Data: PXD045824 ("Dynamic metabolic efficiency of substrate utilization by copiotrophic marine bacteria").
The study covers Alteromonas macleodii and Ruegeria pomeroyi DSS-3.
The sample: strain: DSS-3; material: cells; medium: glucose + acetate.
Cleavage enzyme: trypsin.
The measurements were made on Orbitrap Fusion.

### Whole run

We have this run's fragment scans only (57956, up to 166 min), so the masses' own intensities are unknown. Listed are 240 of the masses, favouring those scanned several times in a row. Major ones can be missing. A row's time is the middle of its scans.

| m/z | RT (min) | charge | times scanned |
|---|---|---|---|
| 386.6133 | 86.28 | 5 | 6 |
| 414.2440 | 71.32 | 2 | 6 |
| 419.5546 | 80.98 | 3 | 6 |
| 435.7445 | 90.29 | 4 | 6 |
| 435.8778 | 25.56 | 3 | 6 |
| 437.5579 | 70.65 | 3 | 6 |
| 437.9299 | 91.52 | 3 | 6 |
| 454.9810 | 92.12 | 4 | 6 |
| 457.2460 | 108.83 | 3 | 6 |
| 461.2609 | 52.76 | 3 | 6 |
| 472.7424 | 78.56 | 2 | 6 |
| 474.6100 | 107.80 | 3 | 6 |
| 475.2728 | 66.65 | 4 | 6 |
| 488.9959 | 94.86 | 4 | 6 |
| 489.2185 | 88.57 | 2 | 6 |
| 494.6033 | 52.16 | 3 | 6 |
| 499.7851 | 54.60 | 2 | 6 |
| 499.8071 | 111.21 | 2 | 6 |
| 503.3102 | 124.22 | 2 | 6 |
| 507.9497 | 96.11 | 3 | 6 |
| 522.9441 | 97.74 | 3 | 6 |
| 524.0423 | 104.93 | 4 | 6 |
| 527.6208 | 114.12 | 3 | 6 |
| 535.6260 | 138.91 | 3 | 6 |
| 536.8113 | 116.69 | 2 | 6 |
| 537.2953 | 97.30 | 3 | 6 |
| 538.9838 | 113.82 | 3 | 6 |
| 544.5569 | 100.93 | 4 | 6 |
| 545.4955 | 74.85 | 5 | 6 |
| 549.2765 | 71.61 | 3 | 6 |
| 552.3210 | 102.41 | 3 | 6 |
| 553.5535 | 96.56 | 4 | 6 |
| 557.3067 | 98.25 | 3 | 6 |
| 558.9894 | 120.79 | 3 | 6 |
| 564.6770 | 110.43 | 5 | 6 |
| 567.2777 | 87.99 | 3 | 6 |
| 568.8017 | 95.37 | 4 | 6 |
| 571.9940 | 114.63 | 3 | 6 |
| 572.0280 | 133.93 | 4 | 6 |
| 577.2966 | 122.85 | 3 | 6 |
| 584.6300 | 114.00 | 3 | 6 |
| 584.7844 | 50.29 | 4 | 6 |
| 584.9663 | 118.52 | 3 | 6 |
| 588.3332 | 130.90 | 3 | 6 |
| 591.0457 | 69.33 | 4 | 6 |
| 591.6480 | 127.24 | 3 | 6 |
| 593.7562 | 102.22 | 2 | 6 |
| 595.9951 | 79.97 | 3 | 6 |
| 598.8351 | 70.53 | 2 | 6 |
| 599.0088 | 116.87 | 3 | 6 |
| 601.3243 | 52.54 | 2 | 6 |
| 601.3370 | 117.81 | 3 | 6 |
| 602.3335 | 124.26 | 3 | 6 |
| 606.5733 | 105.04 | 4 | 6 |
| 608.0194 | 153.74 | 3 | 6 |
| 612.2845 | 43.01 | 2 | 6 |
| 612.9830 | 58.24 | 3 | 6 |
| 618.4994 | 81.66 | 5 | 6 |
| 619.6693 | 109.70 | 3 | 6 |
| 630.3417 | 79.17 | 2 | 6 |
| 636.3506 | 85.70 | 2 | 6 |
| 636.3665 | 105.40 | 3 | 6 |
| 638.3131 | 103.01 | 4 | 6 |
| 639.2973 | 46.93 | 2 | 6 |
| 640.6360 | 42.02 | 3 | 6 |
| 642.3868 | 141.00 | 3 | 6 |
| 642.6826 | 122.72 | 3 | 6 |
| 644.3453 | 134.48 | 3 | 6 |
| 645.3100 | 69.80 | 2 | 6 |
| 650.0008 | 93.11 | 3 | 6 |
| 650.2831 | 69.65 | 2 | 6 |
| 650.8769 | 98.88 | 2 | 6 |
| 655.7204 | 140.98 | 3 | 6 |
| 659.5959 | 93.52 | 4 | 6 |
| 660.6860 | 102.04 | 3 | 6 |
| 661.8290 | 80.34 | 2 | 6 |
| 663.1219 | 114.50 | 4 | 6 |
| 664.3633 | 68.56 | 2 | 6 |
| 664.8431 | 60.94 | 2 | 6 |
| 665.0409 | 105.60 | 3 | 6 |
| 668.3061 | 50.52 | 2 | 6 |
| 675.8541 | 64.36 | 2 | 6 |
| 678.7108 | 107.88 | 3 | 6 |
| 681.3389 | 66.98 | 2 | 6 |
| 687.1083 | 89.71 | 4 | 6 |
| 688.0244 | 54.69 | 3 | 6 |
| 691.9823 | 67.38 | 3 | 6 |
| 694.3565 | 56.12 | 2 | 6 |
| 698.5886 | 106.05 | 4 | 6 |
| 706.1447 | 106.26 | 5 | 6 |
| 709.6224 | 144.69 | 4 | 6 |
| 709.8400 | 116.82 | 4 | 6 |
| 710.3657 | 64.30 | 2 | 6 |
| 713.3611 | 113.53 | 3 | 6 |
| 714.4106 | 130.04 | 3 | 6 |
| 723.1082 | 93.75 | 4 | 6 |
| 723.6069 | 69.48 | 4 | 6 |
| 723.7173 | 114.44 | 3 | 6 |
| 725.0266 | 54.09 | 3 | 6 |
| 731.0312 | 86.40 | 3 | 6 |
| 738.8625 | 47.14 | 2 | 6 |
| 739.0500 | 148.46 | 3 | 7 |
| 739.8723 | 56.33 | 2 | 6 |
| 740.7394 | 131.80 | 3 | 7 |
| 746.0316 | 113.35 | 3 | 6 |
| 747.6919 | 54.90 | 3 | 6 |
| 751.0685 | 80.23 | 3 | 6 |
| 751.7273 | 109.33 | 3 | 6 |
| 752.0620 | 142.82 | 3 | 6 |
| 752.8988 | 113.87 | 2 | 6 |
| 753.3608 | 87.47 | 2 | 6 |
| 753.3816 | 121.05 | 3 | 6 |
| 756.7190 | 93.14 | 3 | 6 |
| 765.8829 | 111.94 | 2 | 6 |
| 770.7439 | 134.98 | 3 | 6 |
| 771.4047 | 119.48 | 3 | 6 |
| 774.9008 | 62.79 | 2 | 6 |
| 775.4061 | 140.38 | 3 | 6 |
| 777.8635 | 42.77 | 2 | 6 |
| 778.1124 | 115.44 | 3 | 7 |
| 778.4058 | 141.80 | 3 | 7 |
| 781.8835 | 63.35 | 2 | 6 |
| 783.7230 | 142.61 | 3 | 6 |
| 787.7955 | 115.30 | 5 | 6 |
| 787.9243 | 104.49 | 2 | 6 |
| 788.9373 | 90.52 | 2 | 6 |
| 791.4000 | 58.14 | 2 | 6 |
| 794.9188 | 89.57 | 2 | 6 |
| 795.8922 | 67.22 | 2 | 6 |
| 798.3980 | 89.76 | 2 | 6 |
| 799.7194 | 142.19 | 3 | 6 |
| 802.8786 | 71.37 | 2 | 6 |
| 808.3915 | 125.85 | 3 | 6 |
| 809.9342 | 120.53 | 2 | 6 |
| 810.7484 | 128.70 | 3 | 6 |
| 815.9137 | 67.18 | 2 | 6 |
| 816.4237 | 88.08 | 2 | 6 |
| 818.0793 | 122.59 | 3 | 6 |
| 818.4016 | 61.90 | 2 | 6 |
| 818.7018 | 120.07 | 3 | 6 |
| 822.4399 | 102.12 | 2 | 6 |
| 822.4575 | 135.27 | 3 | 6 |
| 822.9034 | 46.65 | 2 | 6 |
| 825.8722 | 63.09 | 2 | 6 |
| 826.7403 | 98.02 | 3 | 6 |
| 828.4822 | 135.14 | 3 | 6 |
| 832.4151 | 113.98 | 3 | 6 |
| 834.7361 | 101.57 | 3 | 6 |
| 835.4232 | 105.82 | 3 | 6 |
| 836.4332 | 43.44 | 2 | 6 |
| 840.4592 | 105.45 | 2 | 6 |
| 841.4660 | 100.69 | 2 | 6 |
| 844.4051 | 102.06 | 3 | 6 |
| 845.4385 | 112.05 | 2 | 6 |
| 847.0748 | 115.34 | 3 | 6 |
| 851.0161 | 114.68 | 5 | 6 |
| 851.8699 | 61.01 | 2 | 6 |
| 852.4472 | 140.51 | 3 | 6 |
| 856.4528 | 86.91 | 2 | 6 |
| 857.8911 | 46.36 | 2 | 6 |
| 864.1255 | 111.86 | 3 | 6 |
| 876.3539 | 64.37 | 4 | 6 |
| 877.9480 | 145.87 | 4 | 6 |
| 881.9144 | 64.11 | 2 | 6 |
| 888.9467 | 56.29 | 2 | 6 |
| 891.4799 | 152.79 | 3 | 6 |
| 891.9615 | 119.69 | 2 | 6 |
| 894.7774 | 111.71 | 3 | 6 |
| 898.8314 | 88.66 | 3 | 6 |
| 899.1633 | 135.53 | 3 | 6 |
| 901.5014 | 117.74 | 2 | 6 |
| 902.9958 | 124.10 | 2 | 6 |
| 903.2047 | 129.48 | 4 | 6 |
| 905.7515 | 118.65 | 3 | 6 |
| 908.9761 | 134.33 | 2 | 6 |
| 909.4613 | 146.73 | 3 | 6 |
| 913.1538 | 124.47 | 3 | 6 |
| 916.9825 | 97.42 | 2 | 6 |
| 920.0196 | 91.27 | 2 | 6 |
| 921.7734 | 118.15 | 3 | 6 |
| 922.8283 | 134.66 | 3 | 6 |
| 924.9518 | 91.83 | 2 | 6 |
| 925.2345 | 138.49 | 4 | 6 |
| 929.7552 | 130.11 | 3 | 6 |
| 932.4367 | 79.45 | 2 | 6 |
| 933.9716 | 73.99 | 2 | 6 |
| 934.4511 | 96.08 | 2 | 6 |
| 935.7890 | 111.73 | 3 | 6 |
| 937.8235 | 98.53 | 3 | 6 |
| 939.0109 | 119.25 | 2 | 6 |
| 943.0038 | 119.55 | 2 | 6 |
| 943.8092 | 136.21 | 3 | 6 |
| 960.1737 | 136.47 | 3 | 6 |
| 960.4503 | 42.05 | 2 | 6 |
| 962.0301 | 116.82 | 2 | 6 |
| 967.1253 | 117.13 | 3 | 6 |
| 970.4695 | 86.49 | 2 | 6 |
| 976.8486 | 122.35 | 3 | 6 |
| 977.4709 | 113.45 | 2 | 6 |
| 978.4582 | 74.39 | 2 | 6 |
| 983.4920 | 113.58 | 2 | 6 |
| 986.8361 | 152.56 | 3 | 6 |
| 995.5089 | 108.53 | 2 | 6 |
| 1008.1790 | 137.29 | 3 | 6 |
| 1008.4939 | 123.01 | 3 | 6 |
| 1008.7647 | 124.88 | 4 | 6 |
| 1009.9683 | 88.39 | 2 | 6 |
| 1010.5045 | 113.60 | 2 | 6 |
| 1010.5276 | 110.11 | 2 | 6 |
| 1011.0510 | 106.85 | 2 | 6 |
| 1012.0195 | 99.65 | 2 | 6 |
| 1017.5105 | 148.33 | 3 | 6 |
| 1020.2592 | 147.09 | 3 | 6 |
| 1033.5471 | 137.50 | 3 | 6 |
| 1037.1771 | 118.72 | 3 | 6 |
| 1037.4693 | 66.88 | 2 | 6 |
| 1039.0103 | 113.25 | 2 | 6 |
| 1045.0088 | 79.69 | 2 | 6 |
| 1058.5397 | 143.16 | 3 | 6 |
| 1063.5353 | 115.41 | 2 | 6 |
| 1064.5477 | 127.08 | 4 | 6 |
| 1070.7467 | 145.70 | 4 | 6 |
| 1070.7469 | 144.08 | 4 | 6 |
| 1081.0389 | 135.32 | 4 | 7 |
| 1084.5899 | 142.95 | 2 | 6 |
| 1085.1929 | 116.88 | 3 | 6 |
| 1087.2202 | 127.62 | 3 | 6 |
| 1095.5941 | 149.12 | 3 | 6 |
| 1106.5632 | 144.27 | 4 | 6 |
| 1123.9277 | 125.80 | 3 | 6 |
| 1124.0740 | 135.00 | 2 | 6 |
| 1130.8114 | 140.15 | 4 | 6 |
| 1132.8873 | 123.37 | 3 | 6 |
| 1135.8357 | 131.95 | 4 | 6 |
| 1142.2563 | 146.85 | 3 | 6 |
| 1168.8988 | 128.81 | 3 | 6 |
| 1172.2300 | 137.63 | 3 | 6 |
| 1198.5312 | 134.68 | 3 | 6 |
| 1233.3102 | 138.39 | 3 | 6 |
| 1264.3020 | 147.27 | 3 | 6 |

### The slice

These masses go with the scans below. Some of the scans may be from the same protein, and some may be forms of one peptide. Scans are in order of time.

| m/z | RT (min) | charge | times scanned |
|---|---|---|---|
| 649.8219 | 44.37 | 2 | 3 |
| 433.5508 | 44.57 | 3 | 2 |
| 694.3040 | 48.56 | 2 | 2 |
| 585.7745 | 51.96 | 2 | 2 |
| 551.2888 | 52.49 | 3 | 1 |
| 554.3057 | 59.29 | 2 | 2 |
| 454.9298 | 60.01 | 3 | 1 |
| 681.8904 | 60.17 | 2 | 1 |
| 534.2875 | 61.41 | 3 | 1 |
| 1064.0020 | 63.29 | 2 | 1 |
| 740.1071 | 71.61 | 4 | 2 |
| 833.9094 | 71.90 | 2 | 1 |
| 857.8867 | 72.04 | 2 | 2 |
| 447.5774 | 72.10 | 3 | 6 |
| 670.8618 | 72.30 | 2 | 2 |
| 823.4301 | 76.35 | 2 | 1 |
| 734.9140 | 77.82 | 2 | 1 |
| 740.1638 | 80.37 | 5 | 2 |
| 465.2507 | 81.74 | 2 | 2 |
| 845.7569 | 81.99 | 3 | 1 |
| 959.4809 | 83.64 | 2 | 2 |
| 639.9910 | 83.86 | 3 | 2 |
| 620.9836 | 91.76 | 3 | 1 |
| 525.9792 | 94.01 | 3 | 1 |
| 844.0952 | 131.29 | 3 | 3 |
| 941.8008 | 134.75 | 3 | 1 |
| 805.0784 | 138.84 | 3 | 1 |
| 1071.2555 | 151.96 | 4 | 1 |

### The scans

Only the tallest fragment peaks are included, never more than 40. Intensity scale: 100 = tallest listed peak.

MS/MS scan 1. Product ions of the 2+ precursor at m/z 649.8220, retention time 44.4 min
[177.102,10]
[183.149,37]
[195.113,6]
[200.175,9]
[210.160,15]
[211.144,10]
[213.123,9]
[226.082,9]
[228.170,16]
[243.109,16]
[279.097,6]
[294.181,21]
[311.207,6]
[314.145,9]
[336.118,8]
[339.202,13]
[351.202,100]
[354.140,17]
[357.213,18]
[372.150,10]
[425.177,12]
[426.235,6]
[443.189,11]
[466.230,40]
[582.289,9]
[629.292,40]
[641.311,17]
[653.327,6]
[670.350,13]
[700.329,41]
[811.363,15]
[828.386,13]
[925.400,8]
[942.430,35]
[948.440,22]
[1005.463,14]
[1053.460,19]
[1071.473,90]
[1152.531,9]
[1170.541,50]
Call: KVENQAYDGFK
Conf.: 99%
Protein: Thiol:disulfide interchange protein, DsbA family (SPO3446, Q5LMW6)
Fragment assignments: y2 = 294.181, y3 = 351.202, y4 = 466.230, y5 = 629.292, y6 = 700.329, y7 = 828.386, y8 = 942.430, y9 = 1071.473, y10 = 1170.541, b2 = 228.170, b3 = 357.213, b6 = 670.350, b8 = 948.440, b9 = 1005.463, b10 = 1152.531, y7-NH3 = 811.363, y8-NH3 = 925.400, y9-H2O = 1053.460, b2-H2O = 210.160, b2-NH3 = 211.144, b3-H2O = 339.202, b5-NH3 = 582.289, b6-NH3 = 653.327, a2 = 200.175, precursor-NH3++ = 641.311, internal NQ = 243.109, internal YD = 279.097, internal NQA = 314.145, internal YDG = 336.118, internal ENQ-H2O = 354.140, internal ENQ = 372.150, internal ENQA = 443.189

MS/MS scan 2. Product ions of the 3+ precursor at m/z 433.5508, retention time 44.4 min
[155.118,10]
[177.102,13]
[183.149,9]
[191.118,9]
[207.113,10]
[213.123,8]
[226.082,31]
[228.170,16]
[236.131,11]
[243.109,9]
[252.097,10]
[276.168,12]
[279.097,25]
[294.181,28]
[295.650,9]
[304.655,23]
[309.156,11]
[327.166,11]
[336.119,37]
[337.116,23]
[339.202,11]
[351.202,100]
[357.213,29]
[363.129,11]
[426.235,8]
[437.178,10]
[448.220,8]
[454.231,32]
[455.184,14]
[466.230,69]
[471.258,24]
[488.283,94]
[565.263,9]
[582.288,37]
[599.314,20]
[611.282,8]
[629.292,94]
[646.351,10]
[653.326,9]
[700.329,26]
The same neutral mass as scan 1, in a different charge state and at about the same time. Shared peaks include that scan's b2, b3, y2, y3, y4, y5 and y6.
Call: KVENQAYDGFK
Conf.: 99%
Protein: Thiol:disulfide interchange protein, DsbA family (SPO3446, Q5LMW6)
Fragment assignments: y2 = 294.181, y3 = 351.202, y4 = 466.230, y5 = 629.292, y6 = 700.329, b2 = 228.170, b3 = 357.213, b4 = 471.258, b4++ = 236.131, b5 = 599.314, y4-H2O = 448.220, y5-H2O = 611.282, b3-H2O = 339.202, b4-NH3 = 454.231, b5-NH3 = 582.288, b6-NH3 = 653.326, b6-NH3++ = 327.166, internal NQ = 243.109, internal YD = 279.097, internal YDG = 336.119

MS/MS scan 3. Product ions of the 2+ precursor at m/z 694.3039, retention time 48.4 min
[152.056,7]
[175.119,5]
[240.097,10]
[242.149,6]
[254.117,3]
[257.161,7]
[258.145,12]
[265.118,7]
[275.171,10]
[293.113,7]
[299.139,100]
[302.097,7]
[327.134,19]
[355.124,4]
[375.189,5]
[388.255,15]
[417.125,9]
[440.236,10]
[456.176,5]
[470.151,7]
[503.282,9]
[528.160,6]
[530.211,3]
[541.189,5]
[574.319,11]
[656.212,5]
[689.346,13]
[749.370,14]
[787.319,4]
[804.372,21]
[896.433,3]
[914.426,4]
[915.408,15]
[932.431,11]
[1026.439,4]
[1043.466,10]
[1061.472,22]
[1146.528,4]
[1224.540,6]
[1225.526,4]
Call: YYEQDDADLQK
Conf.: 99%
Protein: Lipoprotein, putative (SPO0304, Q5LX94)
Fragment assignments: y2 = 275.171, y3 = 388.255, y4 = 503.282, y5 = 574.319, y6 = 689.346, y7 = 804.372, y8 = 932.431, y9 = 1061.472, y10 = 1224.540, b2 = 327.134, b3 = 456.176, y2-H2O = 257.161, y2-NH3 = 258.145, y8-H2O = 914.426, y8-NH3 = 915.408, y9-H2O = 1043.466, a2 = 299.139, internal LQ = 242.149, internal YE-CO = 265.118, internal YE = 293.113, internal DDA = 302.097, internal DDAD = 417.125

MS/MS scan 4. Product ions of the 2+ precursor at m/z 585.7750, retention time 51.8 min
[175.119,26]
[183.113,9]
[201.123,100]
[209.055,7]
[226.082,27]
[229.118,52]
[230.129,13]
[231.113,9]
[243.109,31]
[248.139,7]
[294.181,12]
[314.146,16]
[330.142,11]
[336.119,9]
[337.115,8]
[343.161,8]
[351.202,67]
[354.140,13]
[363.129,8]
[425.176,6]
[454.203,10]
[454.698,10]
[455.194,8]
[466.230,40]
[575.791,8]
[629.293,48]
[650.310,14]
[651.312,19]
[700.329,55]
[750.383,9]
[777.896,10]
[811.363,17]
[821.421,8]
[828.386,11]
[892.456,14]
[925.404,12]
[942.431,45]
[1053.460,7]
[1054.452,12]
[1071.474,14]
Against scan 1, this peptide measures about 128.09 Da lighter. The peaks in common include scan 1's y2, y3, y4, y5, y6, y7, y8 and y9. Shifted by that mass: that scan's b3 to 229.118 (b2 here).
Call: VENQAYDGFK
Conf.: 99%
Protein: Thiol:disulfide interchange protein, DsbA family (SPO3446, Q5LMW6)
Fragment assignments: y2 = 294.181, y3 = 351.202, y4 = 466.230, y5 = 629.293, y6 = 700.329, y7 = 828.386, y8 = 942.431, y9 = 1071.474, b2 = 229.118, b3 = 343.161, y7-NH3 = 811.363, y8-NH3 = 925.404, y9-H2O = 1053.460, y9-NH3 = 1054.452, a2 = 201.123, internal NQ = 243.109, internal NQA = 314.146, internal YDG = 336.119

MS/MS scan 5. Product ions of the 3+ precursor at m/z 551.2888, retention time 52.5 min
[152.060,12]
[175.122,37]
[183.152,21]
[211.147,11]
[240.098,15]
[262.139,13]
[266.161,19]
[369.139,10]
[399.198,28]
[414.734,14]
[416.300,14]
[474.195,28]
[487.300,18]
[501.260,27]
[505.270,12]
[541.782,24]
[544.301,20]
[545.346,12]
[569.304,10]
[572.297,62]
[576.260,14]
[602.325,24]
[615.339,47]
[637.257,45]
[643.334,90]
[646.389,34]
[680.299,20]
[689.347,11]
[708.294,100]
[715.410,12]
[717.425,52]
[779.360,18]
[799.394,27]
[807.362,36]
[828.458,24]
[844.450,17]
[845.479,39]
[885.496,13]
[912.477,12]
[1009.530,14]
Call: DRSDYAVQATELKR
Conf.: 90%
Protein: Oxidoreductase, FAD-binding protein (SPO3067, Q5LNY6)
Fragment assignments: y3 = 416.300, y4 = 545.346, y5 = 646.389, y6 = 717.425, y7 = 845.479, b4 = 474.195, b5 = 637.257, b6 = 708.294, b7 = 807.362, y7-NH3 = 828.458, y7-NH3++ = 414.734, a6 = 680.299
Looks chimeric with: QQEIDQLAR (2+, m/z 550.79): y4 = 487.300, y5 = 602.325, y6 = 715.410, y7 = 844.450

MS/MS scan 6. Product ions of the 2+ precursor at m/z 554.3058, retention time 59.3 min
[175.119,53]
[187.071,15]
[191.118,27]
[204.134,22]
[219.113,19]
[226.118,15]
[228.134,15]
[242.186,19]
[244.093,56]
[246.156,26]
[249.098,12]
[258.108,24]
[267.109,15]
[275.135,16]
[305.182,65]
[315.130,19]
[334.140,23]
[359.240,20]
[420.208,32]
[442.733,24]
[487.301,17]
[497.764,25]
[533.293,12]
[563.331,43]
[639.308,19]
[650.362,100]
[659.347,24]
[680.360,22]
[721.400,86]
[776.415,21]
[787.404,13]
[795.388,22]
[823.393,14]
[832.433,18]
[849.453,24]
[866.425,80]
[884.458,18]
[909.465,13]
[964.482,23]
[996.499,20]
Call: LKADFIDTGK
Conf.: 99%
Protein: Thiol:disulfide interchange protein, DsbA family (SPO3446, Q5LMW6)
Fragment assignments: y2 = 204.134, y3 = 305.182, y4 = 420.208, y5 = 533.293, y6 = 680.360, y7 = 795.388, y8 = 866.425, y9++ = 497.764, b2 = 242.186, internal ADF = 334.140
Looks chimeric with: AADQASGFLAR (2+, m/z 553.78): y1 = 175.119, y2 = 246.156, b3 = 258.108, y3 = 359.240, y5 = 563.331, y6 = 650.362, y7 = 721.400, y8 = 849.453, y9 = 964.482

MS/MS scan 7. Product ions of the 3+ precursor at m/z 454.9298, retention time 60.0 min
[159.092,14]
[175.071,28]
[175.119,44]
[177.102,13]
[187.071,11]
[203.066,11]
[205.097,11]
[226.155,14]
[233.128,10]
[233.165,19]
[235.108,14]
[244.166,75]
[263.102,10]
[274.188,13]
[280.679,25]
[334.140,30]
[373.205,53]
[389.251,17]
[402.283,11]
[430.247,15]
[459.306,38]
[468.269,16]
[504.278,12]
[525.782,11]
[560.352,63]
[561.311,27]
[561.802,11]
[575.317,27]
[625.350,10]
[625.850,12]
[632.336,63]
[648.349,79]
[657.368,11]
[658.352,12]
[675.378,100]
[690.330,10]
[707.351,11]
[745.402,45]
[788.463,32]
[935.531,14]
Relative to scan 6, this peptide measures about 255.17 Da heavier. Moved by the same mass: scan 6's y2 to 459.306 (y4 here), y3 to 560.352 (y5 here), y4 to 675.378 (y6 here), y5 to 788.463 (y7 here), y6 to 935.531 (y8 here).
Call: LKADFIDTGKVR
Conf.: 99%
Protein: Thiol:disulfide interchange protein, DsbA family (SPO3446, Q5LMW6)
Fragment assignments: y1 = 175.119, y2 = 274.188, y3 = 402.283, y4 = 459.306, y5 = 560.352, y5++ = 280.679, y6 = 675.378, y7 = 788.463, y8 = 935.531, y8++ = 468.269, y9++ = 525.782, y11++ = 625.350, b5 = 575.317, y6-H2O = 657.368, y6-NH3 = 658.352, internal AD = 187.071, internal DF-CO = 235.108, internal DF = 263.102, internal ADF = 334.140, y11++ isotope = 625.850

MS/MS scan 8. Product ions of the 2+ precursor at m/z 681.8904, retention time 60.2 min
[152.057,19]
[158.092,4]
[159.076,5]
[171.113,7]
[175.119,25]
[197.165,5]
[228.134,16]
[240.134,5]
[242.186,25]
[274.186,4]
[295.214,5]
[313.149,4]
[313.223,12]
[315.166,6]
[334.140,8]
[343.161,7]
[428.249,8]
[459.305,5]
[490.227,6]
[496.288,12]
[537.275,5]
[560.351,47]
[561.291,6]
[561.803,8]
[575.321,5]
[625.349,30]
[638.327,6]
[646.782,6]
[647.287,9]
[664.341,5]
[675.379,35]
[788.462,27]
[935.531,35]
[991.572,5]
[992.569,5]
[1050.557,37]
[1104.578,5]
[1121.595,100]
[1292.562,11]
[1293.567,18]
Same neutral mass as scan 7, at another charge and at about the same time. The peaks in common include that scan's y1, y2, y4, y5, y6, y7, y8 and y11++.
Call: LKADFIDTGKVR
Conf.: 99%
Protein: Thiol:disulfide interchange protein, DsbA family (SPO3446, Q5LMW6)
Fragment assignments: y1 = 175.119, y2 = 274.186, y4 = 459.305, y5 = 560.351, y6 = 675.379, y7 = 788.462, y8 = 935.531, y9 = 1050.557, y10 = 1121.595, y11++ = 625.349, b2 = 242.186, b3 = 313.223, b4 = 428.249, b5 = 575.321, y1-NH3 = 158.092, y10-NH3 = 1104.578, b3-H2O = 295.214, internal TG = 159.076, internal KAD = 315.166, internal ADF = 334.140

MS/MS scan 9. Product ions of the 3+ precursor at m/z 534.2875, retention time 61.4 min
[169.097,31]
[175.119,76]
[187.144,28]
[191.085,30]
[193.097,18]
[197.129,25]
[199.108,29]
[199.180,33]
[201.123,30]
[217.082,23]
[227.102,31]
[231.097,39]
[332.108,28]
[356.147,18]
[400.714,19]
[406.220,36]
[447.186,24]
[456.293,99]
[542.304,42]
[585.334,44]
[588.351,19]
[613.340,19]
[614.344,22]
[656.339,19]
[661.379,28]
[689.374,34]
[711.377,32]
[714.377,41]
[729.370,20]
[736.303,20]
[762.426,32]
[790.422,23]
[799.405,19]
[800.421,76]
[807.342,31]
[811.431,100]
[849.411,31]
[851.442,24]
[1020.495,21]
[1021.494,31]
Call: VRGQTFTPEEPLAR
Conf.: 99%
Protein: Transcriptional regulator, LuxR family/sensory box protein (SPO1346, Q5LTR7)
Fragment assignments: y1 = 175.119, y4 = 456.293, y5 = 585.334, y6 = 714.377, y7 = 811.431, y7++ = 406.220, b5 = 542.304, b6 = 689.374, b7 = 790.422, a6 = 661.379, a7 = 762.426, internal PEE = 356.147

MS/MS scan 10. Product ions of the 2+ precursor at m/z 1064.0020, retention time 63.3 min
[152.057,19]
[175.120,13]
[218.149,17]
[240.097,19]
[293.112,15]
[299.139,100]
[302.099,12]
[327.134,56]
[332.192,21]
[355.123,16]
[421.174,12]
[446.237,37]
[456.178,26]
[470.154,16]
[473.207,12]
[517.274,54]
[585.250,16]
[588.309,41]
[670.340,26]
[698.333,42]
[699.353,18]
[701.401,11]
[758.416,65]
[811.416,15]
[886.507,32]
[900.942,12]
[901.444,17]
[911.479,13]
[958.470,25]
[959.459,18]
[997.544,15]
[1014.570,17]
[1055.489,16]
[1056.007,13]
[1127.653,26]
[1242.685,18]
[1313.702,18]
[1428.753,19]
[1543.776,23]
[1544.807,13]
Against scan 3, this peptide measures about 739.40 Da heavier. Shared peaks include that scan's b2 and b3. Shifted by that mass: that scan's y2 to 1014.570 (y10 here), y3 to 1127.653 (y11 here), y4 to 1242.685 (y12 here), y5 to 1313.702 (y13 here), y6 to 1428.753 (y14 here).
Call: YYEQDDADLQKGLAANNAK
Conf.: 99%
Protein: Lipoprotein, putative (SPO0304, Q5LX94)
Fragment assignments: y2 = 218.149, y3 = 332.192, y4 = 446.237, y5 = 517.274, y6 = 588.309, y7 = 701.401, y8 = 758.416, y9 = 886.507, y10 = 1014.570, y11 = 1127.653, y12 = 1242.685, y13 = 1313.702, y14 = 1428.753, y15 = 1543.776, y17++ = 900.942, b2 = 327.134, b3 = 456.178, y10-NH3 = 997.544, a2 = 299.139, precursor-NH3++ = 1055.489, internal YE = 293.112, internal DDA = 302.099, internal YEQ = 421.174, y17++ isotope = 901.444

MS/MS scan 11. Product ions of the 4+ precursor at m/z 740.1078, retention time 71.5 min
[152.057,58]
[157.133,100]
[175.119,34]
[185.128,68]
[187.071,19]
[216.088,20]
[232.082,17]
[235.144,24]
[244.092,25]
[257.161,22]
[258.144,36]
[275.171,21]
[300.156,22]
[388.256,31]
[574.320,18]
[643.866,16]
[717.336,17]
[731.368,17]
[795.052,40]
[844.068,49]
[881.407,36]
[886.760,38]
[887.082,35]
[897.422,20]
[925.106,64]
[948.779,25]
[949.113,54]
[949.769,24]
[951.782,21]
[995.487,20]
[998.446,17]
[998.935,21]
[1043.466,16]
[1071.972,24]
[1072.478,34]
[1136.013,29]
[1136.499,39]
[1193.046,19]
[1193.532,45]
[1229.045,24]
Relative to scan 3, this peptide measures about 1569.81 Da heavier. Shared peaks include that scan's y2, y3 and y5.
Call: LADQFGSRPGAVTNRYYEQDDADLQK
Conf.: 90%
Protein: Lipoprotein, putative (SPO0304, Q5LX94)
Fragment assignments: y2 = 275.171, y3 = 388.256, y5 = 574.320, y21+++ = 795.052, y22+++ = 844.068, y23+++ = 886.760, y24+++ = 925.106, y25+++ = 948.779, b2 = 185.128, b3 = 300.156, y2-H2O = 257.161, y2-NH3 = 258.144, y9-H2O = 1043.466, a2 = 157.133, internal AD = 187.071, internal DQ = 244.092, y25+++ isotope = 949.113

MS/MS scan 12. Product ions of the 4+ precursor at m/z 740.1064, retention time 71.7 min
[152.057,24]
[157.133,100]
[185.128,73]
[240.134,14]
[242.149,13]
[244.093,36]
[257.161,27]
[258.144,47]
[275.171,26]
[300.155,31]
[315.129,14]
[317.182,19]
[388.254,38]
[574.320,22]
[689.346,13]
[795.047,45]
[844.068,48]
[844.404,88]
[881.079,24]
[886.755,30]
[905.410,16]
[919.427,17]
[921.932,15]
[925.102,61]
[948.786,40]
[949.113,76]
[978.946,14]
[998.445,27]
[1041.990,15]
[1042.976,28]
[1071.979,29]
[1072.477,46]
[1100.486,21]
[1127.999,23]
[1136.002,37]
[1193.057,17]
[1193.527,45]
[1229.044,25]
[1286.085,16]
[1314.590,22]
Same precursor as scan 11 and at about the same time. Recurring here: that scan's y2, y3, y5, y21+++, y22+++, y23+++, y24+++ and y25+++.
Call: LADQFGSRPGAVTNRYYEQDDADLQK
Conf.: 90%
Protein: Lipoprotein, putative (SPO0304, Q5LX94)
Fragment assignments: y2 = 275.171, y3 = 388.254, y5 = 574.320, y6 = 689.346, y18++ = 1041.990, y21+++ = 795.047, y22+++ = 844.068, y23+++ = 886.755, y24+++ = 925.102, y25+++ = 948.786, b2 = 185.128, b3 = 300.155, y2-H2O = 257.161, y2-NH3 = 258.144, a2 = 157.133, internal LQ = 242.149, internal DQ = 244.093, internal ADQ = 315.129, y22+++ isotope = 844.404, y25+++ isotope = 949.113

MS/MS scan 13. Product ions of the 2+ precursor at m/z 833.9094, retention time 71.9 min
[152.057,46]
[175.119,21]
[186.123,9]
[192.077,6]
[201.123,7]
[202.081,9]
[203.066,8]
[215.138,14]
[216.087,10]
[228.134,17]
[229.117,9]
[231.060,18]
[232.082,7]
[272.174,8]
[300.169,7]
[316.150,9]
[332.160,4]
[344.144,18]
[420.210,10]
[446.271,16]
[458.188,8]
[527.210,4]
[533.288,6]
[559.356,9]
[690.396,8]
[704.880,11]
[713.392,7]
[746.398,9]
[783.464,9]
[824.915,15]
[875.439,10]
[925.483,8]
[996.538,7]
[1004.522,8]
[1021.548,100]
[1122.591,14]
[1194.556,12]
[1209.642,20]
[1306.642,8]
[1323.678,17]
Call: DDINSTPSFMINGKK
Conf.: 99%
Protein: Thiol:disulfide interchange protein, DsbA family (SPO3446, Q5LMW6)
Fragment assignments: y4 = 446.271, y5 = 559.356, y6 = 690.396, y9 = 1021.548, y10 = 1122.591, y12 = 1323.678, b2 = 231.060, b3 = 344.144, b4 = 458.188, y9-NH3 = 1004.522, y12-NH3 = 1306.642, b5-H2O = 527.210, a2 = 203.066, a3 = 316.150, internal GK = 186.123, internal DI-CO = 201.123, internal NS = 202.081, internal IN = 228.134, internal DI = 229.117, internal PSF = 332.160

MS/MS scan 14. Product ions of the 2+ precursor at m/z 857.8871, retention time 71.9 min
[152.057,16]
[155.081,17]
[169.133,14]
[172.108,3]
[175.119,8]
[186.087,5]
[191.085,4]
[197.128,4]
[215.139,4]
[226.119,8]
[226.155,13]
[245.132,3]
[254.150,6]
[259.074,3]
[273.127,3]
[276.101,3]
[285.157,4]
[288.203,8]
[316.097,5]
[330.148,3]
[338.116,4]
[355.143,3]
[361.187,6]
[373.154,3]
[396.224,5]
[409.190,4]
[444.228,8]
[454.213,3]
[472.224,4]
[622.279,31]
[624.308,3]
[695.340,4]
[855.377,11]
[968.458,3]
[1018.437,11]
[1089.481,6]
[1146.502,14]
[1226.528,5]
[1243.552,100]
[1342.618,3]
Call: SMGPVPGAYC(cam)ANYTAR
Conf.: 99%
Protein: Lipoprotein, putative (SPO0304, Q5LX94)
Fragment assignments: y1 = 175.119, y5 = 624.308, y6 = 695.340, y7 = 855.377, y8 = 1018.437, y9 = 1089.481, y10 = 1146.502, y11 = 1243.552, y11++ = 622.279, y12 = 1342.618, b3 = 276.101, b4 = 373.154, b5 = 472.224, y11-NH3 = 1226.528, b4-H2O = 355.143, b5-H2O = 454.213, a2 = 191.085, a5 = 444.228, internal GP = 155.081, internal PV-CO = 169.133, internal AN = 186.087, internal PV = 197.128, internal PGA = 226.119, internal GPV = 254.150

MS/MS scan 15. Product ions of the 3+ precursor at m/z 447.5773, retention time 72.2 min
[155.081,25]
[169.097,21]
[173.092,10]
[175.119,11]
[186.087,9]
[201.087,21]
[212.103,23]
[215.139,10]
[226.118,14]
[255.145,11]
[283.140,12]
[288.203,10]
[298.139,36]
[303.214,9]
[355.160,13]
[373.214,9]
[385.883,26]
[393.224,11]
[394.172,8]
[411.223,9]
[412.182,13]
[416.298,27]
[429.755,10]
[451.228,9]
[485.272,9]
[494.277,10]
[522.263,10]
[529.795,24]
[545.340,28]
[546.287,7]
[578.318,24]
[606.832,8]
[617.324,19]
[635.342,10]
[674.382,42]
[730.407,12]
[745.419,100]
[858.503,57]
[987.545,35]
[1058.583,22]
Call: AGGPAEIAEELRK
Conf.: 99%
Protein: Thiol:disulfide interchange protein, DsbA family (SPO3446, Q5LMW6)
Fragment assignments: y2 = 303.214, y3 = 416.298, y4 = 545.340, y5 = 674.382, y6 = 745.419, y6++ = 373.214, y7 = 858.503, y7++ = 429.755, y8 = 987.545, y8++ = 494.277, y9 = 1058.583, y9++ = 529.795, y10++ = 578.318, y10+++ = 385.883, y11++ = 606.832, y12++ = 635.342, b3 = 186.087, b4 = 283.140, y8-H2O++ = 485.272, a4 = 255.145, internal GP = 155.081, internal PA = 169.097, internal AE-CO = 173.092, internal AE = 201.087, internal GGP = 212.103, internal GPA = 226.118, internal PAE = 298.139, internal GPAE = 355.160, internal PAEI = 411.223

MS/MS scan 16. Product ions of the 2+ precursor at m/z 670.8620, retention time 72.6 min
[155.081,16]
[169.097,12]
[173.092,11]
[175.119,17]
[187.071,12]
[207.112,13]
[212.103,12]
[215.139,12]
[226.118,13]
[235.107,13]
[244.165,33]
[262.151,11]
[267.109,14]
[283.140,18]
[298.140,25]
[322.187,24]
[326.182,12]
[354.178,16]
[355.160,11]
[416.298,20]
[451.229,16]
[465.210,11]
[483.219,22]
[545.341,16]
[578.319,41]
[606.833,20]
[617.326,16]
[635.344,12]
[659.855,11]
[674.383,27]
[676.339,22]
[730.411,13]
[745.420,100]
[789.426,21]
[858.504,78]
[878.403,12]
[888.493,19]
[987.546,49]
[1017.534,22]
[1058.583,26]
The same neutral mass as scan 15, in a different charge state and at about the same time. The peaks in common include scan 15's y5, y6, y7, y8, y9, y10++, y11++ and y12++.
Call: AGGPAEIAEELRK
Conf.: 99%
Protein: Thiol:disulfide interchange protein, DsbA family (SPO3446, Q5LMW6)
Fragment assignments: y3 = 416.298, y4 = 545.341, y5 = 674.383, y6 = 745.420, y7 = 858.504, y8 = 987.546, y9 = 1058.583, y10++ = 578.319, y11++ = 606.833, y12++ = 635.344, b4 = 283.140, b5 = 354.178, b6 = 483.219, b6-H2O = 465.210, a5 = 326.182, internal GP = 155.081, internal PA = 169.097, internal GGP = 212.103, internal GPA = 226.118, internal PAE = 298.140, internal GPAE = 355.160

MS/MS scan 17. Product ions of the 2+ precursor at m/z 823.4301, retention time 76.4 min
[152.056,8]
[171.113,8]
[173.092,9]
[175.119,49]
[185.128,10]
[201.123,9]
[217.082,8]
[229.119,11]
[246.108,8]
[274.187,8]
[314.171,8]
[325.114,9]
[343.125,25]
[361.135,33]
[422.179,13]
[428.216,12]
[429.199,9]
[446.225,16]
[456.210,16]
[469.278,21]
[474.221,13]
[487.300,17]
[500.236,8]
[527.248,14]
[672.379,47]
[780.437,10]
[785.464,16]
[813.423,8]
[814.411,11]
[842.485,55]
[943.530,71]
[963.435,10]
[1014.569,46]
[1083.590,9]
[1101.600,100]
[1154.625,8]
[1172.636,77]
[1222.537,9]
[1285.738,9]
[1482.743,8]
Call: SGTDLASATGLGQGGVVR
Conf.: 99%
Protein: Sulfite dehydrogenase subunit SoeC transmembrane sulfate transporter (soeC, Q5LMK6)
Fragment assignments: y1 = 175.119, y2 = 274.187, y5 = 487.300, y7 = 672.379, y8 = 785.464, y9 = 842.485, y10 = 943.530, y11 = 1014.569, y12 = 1101.600, y13 = 1172.636, b3 = 246.108, b4 = 361.135, b5 = 474.221, y12-H2O = 1083.590, y13-H2O = 1154.625, b4-H2O = 343.125, b5-H2O = 456.210, b6-H2O = 527.248, a5 = 446.225, internal GL = 171.113, internal AT = 173.092, internal LA = 185.128, internal DL-CO = 201.123, internal TD = 217.082, internal DL = 229.119

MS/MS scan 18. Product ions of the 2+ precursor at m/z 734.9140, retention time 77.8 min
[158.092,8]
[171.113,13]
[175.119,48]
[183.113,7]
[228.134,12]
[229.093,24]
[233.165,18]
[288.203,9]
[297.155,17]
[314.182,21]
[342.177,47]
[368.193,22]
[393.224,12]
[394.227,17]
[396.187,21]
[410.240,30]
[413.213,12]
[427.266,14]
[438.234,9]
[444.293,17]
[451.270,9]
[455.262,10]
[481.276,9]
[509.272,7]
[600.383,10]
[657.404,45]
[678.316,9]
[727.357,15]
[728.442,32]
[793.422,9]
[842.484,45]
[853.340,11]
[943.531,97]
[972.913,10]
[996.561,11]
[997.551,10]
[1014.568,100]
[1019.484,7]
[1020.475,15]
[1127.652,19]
Call: IGGNLATNAGGVGVLR
Conf.: 99%
Protein: Oxidoreductase, FAD-binding protein (SPO3067, Q5LNY6)
Fragment assignments: y1 = 175.119, y2 = 288.203, y4 = 444.293, y6 = 600.383, y7 = 657.404, y8 = 728.442, y9 = 842.484, y10 = 943.531, y11 = 1014.568, y12 = 1127.652, b2 = 171.113, b3 = 228.134, b4 = 342.177, b5 = 455.262, y1-NH3 = 158.092, y4-NH3 = 427.266, y11-H2O = 996.561, y11-NH3 = 997.551, b5-NH3 = 438.234, b6-NH3 = 509.272, a4 = 314.182, internal GGN = 229.093

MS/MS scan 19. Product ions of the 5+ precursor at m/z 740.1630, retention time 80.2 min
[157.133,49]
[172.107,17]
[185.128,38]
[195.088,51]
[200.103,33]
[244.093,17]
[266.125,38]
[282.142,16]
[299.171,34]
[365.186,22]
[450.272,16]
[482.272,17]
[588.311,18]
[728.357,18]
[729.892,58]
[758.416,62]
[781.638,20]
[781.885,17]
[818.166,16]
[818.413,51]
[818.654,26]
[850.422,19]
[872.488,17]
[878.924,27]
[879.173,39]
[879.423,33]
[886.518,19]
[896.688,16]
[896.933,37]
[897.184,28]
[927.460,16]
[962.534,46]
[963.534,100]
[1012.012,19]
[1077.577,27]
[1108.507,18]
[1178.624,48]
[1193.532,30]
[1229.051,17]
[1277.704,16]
Relative to scan 10, this peptide measures about 1569.79 Da heavier. Recurring here: scan 10's y6, y8 and y9.
Call: LADQFGSRPGAVTNRYYEQDDADLQKGLAANNAK
Conf.: 60%
Protein: Lipoprotein, putative (SPO0304, Q5LX94), if the peptide is right
Fragment assignments: y6 = 588.311, y8 = 758.416, y9 = 886.518, b2 = 185.128, b3-H2O = 282.142, a2 = 157.133

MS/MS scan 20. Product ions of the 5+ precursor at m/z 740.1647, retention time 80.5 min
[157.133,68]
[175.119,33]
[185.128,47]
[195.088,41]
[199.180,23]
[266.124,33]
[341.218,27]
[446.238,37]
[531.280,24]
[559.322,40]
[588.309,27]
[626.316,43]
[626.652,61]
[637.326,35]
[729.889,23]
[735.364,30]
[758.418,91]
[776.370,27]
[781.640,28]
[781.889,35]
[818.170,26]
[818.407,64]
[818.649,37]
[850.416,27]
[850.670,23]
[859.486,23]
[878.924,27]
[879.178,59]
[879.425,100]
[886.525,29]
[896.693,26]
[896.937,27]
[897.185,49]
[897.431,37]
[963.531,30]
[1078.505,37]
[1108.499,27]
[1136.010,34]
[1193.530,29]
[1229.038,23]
Relative to scan 10, the neutral mass is about 1569.80 Da heavier. Shared peaks include scan 10's y4, y6, y8 and y9.
Call: LADQFGSRPGAVTNRYYEQDDADLQKGLAANNAK
Conf.: 60%
Protein: Lipoprotein, putative (SPO0304, Q5LX94), if the peptide is right
Fragment assignments: y4 = 446.238, y6 = 588.309, y8 = 758.418, y9 = 886.525, b2 = 185.128, a2 = 157.133

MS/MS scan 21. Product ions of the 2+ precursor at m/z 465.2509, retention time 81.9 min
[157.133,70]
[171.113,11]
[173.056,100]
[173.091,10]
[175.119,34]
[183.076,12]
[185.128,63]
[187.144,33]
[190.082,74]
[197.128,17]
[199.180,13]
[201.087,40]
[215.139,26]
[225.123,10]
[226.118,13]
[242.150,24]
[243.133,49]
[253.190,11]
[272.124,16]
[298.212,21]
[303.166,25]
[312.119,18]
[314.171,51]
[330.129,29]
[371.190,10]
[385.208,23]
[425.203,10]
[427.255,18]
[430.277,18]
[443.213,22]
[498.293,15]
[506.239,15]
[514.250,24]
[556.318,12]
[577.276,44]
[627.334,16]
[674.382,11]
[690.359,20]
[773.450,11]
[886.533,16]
Call: ALIEAELGN
Conf.: 99%
Protein: Thiol:disulfide interchange protein, DsbA family (SPO3446, Q5LMW6)
Fragment assignments: y2 = 190.082, y3 = 303.166, b2 = 185.128, b3 = 298.212, b4 = 427.255, b5 = 498.293, b6 = 627.334, y2-NH3 = 173.056, a2 = 157.133, internal EAE-H2O = 312.119, internal IEA = 314.171, internal EAE = 330.129, internal AELG = 371.190, internal IEAE = 443.213

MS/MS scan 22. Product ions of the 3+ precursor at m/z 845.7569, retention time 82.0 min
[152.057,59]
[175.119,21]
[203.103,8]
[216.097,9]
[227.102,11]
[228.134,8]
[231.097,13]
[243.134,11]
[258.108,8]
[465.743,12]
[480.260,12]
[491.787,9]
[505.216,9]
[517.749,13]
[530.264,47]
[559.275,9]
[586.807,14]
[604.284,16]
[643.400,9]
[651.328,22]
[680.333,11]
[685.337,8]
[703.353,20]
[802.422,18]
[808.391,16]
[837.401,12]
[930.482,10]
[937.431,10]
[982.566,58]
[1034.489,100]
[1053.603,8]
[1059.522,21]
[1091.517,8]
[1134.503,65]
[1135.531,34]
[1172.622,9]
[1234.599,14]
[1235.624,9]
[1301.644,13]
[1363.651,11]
Call: ETHHVVVQELEVTPEQAEAAYR
Conf.: 99%
Protein: Lipoprotein, putative (SPO0304, Q5LX94)
Fragment assignments: y1 = 175.119, y4 = 480.260, y6 = 680.333, y7 = 808.391, y8 = 937.431, y9 = 1034.489, y9++ = 517.749, y10 = 1135.531, y11 = 1234.599, y12 = 1363.651, b2 = 231.097, b4 = 505.216, b5 = 604.284, b6 = 703.353, b7 = 802.422, b8 = 930.482, b8++ = 465.743, b9 = 1059.522, b9++ = 530.264, b10++ = 586.807, b11 = 1301.644, b11++ = 651.328, y10-H2O++ = 559.275, b6-H2O = 685.337, a2 = 203.103, internal PE = 227.102, internal VQ = 228.134, internal EL = 243.134, internal QE = 258.108

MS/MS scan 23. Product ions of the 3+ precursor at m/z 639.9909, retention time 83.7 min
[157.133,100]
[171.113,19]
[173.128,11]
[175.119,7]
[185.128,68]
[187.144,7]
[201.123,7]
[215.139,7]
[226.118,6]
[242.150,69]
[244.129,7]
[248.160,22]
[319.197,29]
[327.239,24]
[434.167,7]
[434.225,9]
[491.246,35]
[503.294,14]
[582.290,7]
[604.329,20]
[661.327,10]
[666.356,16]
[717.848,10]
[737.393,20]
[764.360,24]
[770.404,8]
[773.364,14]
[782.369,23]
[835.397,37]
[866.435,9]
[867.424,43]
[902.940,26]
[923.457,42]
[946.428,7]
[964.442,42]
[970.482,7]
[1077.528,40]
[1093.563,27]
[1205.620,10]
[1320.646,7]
Call: LAGIENDKLEAC(cam)LGDATK
Conf.: 99%
Protein: Thiol:disulfide interchange protein, DsbA family (SPO3446, Q5LMW6)
Fragment assignments: y2 = 248.160, y3 = 319.197, y4 = 434.225, y5 = 491.246, y6 = 604.329, y7 = 764.360, y8 = 835.397, y9 = 964.442, y10 = 1077.528, y11 = 1205.620, y12 = 1320.646, y13++ = 717.848, y14++ = 782.369, y16++ = 867.424, y17++ = 902.940, b2 = 185.128, b3 = 242.150, y9-H2O = 946.428, y14-H2O++ = 773.364, a2 = 157.133, internal GI = 171.113, internal DK = 244.129

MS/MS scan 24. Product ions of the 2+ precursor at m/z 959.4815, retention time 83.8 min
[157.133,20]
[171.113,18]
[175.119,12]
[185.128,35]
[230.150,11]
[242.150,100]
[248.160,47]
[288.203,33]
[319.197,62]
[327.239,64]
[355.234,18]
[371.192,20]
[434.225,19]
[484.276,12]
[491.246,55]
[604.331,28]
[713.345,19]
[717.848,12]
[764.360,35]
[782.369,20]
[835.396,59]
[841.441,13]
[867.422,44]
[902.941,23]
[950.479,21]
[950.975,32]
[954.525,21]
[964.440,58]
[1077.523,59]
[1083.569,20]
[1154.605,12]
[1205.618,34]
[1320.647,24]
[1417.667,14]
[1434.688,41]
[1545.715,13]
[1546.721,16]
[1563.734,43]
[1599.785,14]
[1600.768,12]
Same neutral mass as scan 23, in a different charge state and at about the same time. Shared peaks include scan 23's y9, y10, y11, y12, y13++, y14++, y16++ and y17++.
Call: LAGIENDKLEAC(cam)LGDATK
Conf.: 99%
Protein: Thiol:disulfide interchange protein, DsbA family (SPO3446, Q5LMW6)
Fragment assignments: y2 = 248.160, y3 = 319.197, y4 = 434.225, y5 = 491.246, y6 = 604.331, y7 = 764.360, y8 = 835.396, y9 = 964.440, y10 = 1077.523, y11 = 1205.618, y12 = 1320.647, y13 = 1434.688, y13++ = 717.848, y14 = 1563.734, y14++ = 782.369, y16++ = 867.422, y17++ = 902.941, b2 = 185.128, b3 = 242.150, b4 = 355.234, b5 = 484.276, b7 = 713.345, b8 = 841.441, b9 = 954.525, b10 = 1083.569, b11 = 1154.605, y2-H2O = 230.150, y13-NH3 = 1417.667, y14-H2O = 1545.715, a2 = 157.133, a4 = 327.239, precursor-H2O++ = 950.479, precursor-NH3++ = 950.975, internal GI = 171.113, internal AGIE = 371.192, y14-H2O isotope = 1546.721

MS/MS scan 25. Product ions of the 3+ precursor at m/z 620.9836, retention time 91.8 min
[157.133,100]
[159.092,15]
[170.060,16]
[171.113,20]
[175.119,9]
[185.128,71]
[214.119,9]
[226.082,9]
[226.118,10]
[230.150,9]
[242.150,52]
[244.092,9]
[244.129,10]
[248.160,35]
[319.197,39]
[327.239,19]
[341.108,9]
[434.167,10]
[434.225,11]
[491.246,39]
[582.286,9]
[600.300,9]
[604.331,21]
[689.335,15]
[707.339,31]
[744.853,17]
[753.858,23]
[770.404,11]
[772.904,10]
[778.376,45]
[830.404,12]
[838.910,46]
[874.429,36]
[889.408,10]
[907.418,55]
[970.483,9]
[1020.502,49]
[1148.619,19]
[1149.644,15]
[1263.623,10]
Compared with scan 24, the neutral mass is about 57.02 Da lighter. Shared peaks include scan 24's b2, b3, y2, y3, y4, y5 and y6. Shifted by that mass: scan 24's y7 to 707.339, y8 to 778.376, y9 to 907.418, y10 to 1020.502, y12 to 1263.623.
Call: LAGIENDKLEACLGDATK
Conf.: 99%
Protein: Thiol:disulfide interchange protein, DsbA family (SPO3446, Q5LMW6)
Fragment assignments: y2 = 248.160, y3 = 319.197, y4 = 434.225, y5 = 491.246, y6 = 604.331, y7 = 707.339, y8 = 778.376, y9 = 907.418, y10 = 1020.502, y12 = 1263.623, y13++ = 689.335, y14++ = 753.858, y16++ = 838.910, y17++ = 874.429, b2 = 185.128, b3 = 242.150, y2-H2O = 230.150, y9-H2O = 889.408, y14-H2O++ = 744.853, y16-NH3++ = 830.404, a2 = 157.133, internal GI = 171.113, internal EN-H2O = 226.082, internal EN = 244.092, internal DK = 244.129

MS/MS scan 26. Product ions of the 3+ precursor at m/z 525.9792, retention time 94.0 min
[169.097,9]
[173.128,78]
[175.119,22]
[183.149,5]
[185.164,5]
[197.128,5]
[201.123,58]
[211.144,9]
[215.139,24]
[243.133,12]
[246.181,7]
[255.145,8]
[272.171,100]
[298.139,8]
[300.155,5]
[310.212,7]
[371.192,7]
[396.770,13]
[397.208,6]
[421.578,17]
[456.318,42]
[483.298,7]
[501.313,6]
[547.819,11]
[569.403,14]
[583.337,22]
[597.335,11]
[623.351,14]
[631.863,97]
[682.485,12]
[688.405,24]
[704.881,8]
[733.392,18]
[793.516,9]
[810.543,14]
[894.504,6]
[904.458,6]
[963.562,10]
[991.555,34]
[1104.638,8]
Call: SLLPAEVLRPVEPR
Conf.: 99%
Protein: Oxidoreductase, FAD-binding protein (SPO3067, Q5LNY6)
Fragment assignments: y1 = 175.119, y2 = 272.171, y5 = 597.335, y8++ = 483.298, y9++ = 547.819, y10++ = 583.337, y11++ = 631.863, y11+++ = 421.578, y12++ = 688.405, b2 = 201.123, y2-NH3 = 255.145, y11-NH3++ = 623.351, a2 = 173.128, internal PA = 169.097, internal LP-CO = 183.149, internal PV = 197.128, internal LP = 211.144, internal PAE = 298.139, internal AEV = 300.155, internal PAEV = 397.208

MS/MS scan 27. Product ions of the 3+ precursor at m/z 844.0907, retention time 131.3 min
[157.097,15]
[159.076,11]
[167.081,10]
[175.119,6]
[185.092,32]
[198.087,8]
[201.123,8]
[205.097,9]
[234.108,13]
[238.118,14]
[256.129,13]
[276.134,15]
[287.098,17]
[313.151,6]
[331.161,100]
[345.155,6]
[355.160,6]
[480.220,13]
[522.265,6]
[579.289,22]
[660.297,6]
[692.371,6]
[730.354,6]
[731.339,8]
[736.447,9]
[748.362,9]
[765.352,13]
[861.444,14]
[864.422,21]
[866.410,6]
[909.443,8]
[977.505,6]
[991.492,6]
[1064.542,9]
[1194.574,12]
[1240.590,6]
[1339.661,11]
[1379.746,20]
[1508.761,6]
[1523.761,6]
Call: FGVSNTAALFQSLGDIGGEHVVPSAG
Conf.: 90%
Protein: Transcriptional regulator, LuxR family/sensory box protein (SPO1346, Q5LTR7)
Fragment assignments: y3 = 234.108, y4 = 331.161, y10 = 909.443, y13 = 1194.574, b2 = 205.097, b8 = 748.362, b9 = 861.444, y4-H2O = 313.151, b7-NH3 = 660.297, b8-H2O = 730.354, b8-NH3 = 731.339, b10-NH3 = 991.492, internal PSA-H2O = 238.118, internal PSA = 256.129

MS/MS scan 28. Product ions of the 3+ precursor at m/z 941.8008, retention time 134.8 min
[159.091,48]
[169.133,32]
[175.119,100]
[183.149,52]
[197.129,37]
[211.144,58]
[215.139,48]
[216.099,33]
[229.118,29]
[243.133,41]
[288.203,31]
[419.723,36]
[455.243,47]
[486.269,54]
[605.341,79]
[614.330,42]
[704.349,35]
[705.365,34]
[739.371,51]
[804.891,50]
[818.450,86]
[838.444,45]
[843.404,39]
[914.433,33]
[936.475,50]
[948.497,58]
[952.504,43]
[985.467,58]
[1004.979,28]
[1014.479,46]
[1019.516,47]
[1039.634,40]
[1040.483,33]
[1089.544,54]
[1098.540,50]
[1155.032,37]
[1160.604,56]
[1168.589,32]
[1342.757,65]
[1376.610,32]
Call: LTLYTMVNNRSGAGAHTSLM(ox)INASER
Conf.: 40%
Alternative assignments: LTLYTM(ox)VNNRSGAGAHTSLMINASER 15%
Localization is not certain.
Protein: Lipoprotein, putative (SPO0304, Q5LX94), if the peptide is right
Fragment assignments for the leading candidate: y1 = 175.119, b2 = 215.139, b8 = 936.475, b2-H2O = 197.129, b6-H2O = 705.365
Looks chimeric with: AAGADAVLDYAAPDLAAAVLAANDGAPVDR (3+, m/z 942.14): y4 = 486.269, y6 = 614.330, y9 = 914.433, y10 = 985.467

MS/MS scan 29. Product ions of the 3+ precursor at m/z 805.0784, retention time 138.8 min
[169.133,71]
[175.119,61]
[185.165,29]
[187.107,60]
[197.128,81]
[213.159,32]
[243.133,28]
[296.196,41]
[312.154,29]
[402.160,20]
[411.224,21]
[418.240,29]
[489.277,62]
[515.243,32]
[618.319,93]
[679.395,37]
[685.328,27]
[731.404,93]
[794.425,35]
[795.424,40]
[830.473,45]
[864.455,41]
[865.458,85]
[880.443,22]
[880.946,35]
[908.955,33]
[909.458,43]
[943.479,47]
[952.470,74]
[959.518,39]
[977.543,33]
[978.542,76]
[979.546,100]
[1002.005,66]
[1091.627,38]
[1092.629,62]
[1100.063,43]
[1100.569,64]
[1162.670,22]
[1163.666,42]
Call: ALIADLHMEVFGETINERAQR
Conf.: 55%
Protein: Uncharacterized protein (ALFOR1_10158, A0A6T9XWI9, Alteromonas macleodii), if the peptide is right
Fragment assignments: y1 = 175.119, y15++ = 908.955, b8 = 865.458, y15++ isotope = 909.458

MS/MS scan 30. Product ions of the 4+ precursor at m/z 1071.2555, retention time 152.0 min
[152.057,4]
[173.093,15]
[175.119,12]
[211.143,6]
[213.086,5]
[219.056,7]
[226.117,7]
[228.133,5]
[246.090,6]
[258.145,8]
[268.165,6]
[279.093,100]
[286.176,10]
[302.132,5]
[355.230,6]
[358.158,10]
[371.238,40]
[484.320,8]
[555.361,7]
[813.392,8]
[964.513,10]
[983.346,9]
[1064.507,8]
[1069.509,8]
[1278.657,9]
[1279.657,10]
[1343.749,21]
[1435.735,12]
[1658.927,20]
Call: none found

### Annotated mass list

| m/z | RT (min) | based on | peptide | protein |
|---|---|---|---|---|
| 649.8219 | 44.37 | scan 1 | KVENQAYDGFK | Thiol:disulfide interchange protein, DsbA family (Q5LMW6) |
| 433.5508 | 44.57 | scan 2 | KVENQAYDGFK | Thiol:disulfide interchange protein, DsbA family (Q5LMW6) |
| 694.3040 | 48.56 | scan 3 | YYEQDDADLQK | Lipoprotein, putative (Q5LX94) |
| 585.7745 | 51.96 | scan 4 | VENQAYDGFK | Thiol:disulfide interchange protein, DsbA family (Q5LMW6) |
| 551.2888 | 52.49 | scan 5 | DRSDYAVQATELKR | Oxidoreductase, FAD-binding protein (Q5LNY6) |
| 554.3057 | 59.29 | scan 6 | LKADFIDTGK | Thiol:disulfide interchange protein, DsbA family (Q5LMW6) |
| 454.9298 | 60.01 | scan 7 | LKADFIDTGKVR | Thiol:disulfide interchange protein, DsbA family (Q5LMW6) |
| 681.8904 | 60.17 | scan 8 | LKADFIDTGKVR | Thiol:disulfide interchange protein, DsbA family (Q5LMW6) |
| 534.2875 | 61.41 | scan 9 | VRGQTFTPEEPLAR | Transcriptional regulator, LuxR family/sensory box protein (Q5LTR7) |
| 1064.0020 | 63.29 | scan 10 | YYEQDDADLQKGLAANNAK | Lipoprotein, putative (Q5LX94) |
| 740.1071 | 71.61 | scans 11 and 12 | LADQFGSRPGAVTNRYYEQDDADLQK | Lipoprotein, putative (Q5LX94) |
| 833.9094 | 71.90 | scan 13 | DDINSTPSFMINGKK | Thiol:disulfide interchange protein, DsbA family (Q5LMW6) |
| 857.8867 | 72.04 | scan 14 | SMGPVPGAYC(cam)ANYTAR | Lipoprotein, putative (Q5LX94) |
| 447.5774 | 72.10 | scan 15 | AGGPAEIAEELRK | Thiol:disulfide interchange protein, DsbA family (Q5LMW6) |
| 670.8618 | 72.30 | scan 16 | AGGPAEIAEELRK | Thiol:disulfide interchange protein, DsbA family (Q5LMW6) |
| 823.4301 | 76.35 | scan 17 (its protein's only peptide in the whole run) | SGTDLASATGLGQGGVVR | soeC (rests on one peptide) |
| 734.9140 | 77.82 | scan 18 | IGGNLATNAGGVGVLR | Oxidoreductase, FAD-binding protein (Q5LNY6) |
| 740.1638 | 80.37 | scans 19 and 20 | LADQFGSRPGAVTNRYYEQDDADLQKGLAANNAK (uncertain) | Lipoprotein, putative (Q5LX94), if the peptide is right |
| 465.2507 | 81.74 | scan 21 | ALIEAELGN | Thiol:disulfide interchange protein, DsbA family (Q5LMW6) |
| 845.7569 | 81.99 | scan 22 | ETHHVVVQELEVTPEQAEAAYR | Lipoprotein, putative (Q5LX94) |
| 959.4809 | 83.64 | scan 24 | LAGIENDKLEAC(cam)LGDATK | Thiol:disulfide interchange protein, DsbA family (Q5LMW6) |
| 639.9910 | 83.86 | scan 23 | LAGIENDKLEAC(cam)LGDATK | Thiol:disulfide interchange protein, DsbA family (Q5LMW6) |
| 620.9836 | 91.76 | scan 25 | LAGIENDKLEACLGDATK | Thiol:disulfide interchange protein, DsbA family (Q5LMW6) |
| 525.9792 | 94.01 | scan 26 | SLLPAEVLRPVEPR | Oxidoreductase, FAD-binding protein (Q5LNY6) |
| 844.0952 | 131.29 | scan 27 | FGVSNTAALFQSLGDIGGEHVVPSAG | Transcriptional regulator, LuxR family/sensory box protein (Q5LTR7) |
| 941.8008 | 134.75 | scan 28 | LTLYTMVNNRSGAGAHTSLM(ox)INASER (only a guess) | Lipoprotein, putative (Q5LX94), if the peptide is right |
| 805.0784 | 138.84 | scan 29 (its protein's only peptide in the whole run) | ALIADLHMEVFGETINERAQR (uncertain) | Uncharacterized protein (A0A6T9XWI9), if the peptide is right (rests on one peptide) |
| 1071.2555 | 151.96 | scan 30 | unknown | - |

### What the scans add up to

- Scans 1, 2, 4, 6, 7, 8, 13, 15, 16, 21, 23, 24 and 25: 8 peptides of Thiol:disulfide interchange protein, DsbA family (SPO3446, Q5LMW6). These scans cover residues 86-97, 141-153, 157-174 and 189-222 of its 222 residues.
- Scans 3, 10, 11, 12, 14 and 22: 5 peptides of Lipoprotein, putative (SPO0304, Q5LX94). These scans cover residues 107-128, 132-147 and 167-200 of its 205 residues. Scans 19, 20 and 28 may belong here too.
- Scans 5, 18 and 26: 3 peptides of Oxidoreductase, FAD-binding protein (SPO3067, Q5LNY6). These scans cover residues 16-29, 144-159 and 398-411 of its 470 residues.
- Scans 9 and 27: 2 peptides of Transcriptional regulator, LuxR family/sensory box protein (SPO1346, Q5LTR7). These scans cover residues 107-120 and 179-204 of its 204 residues.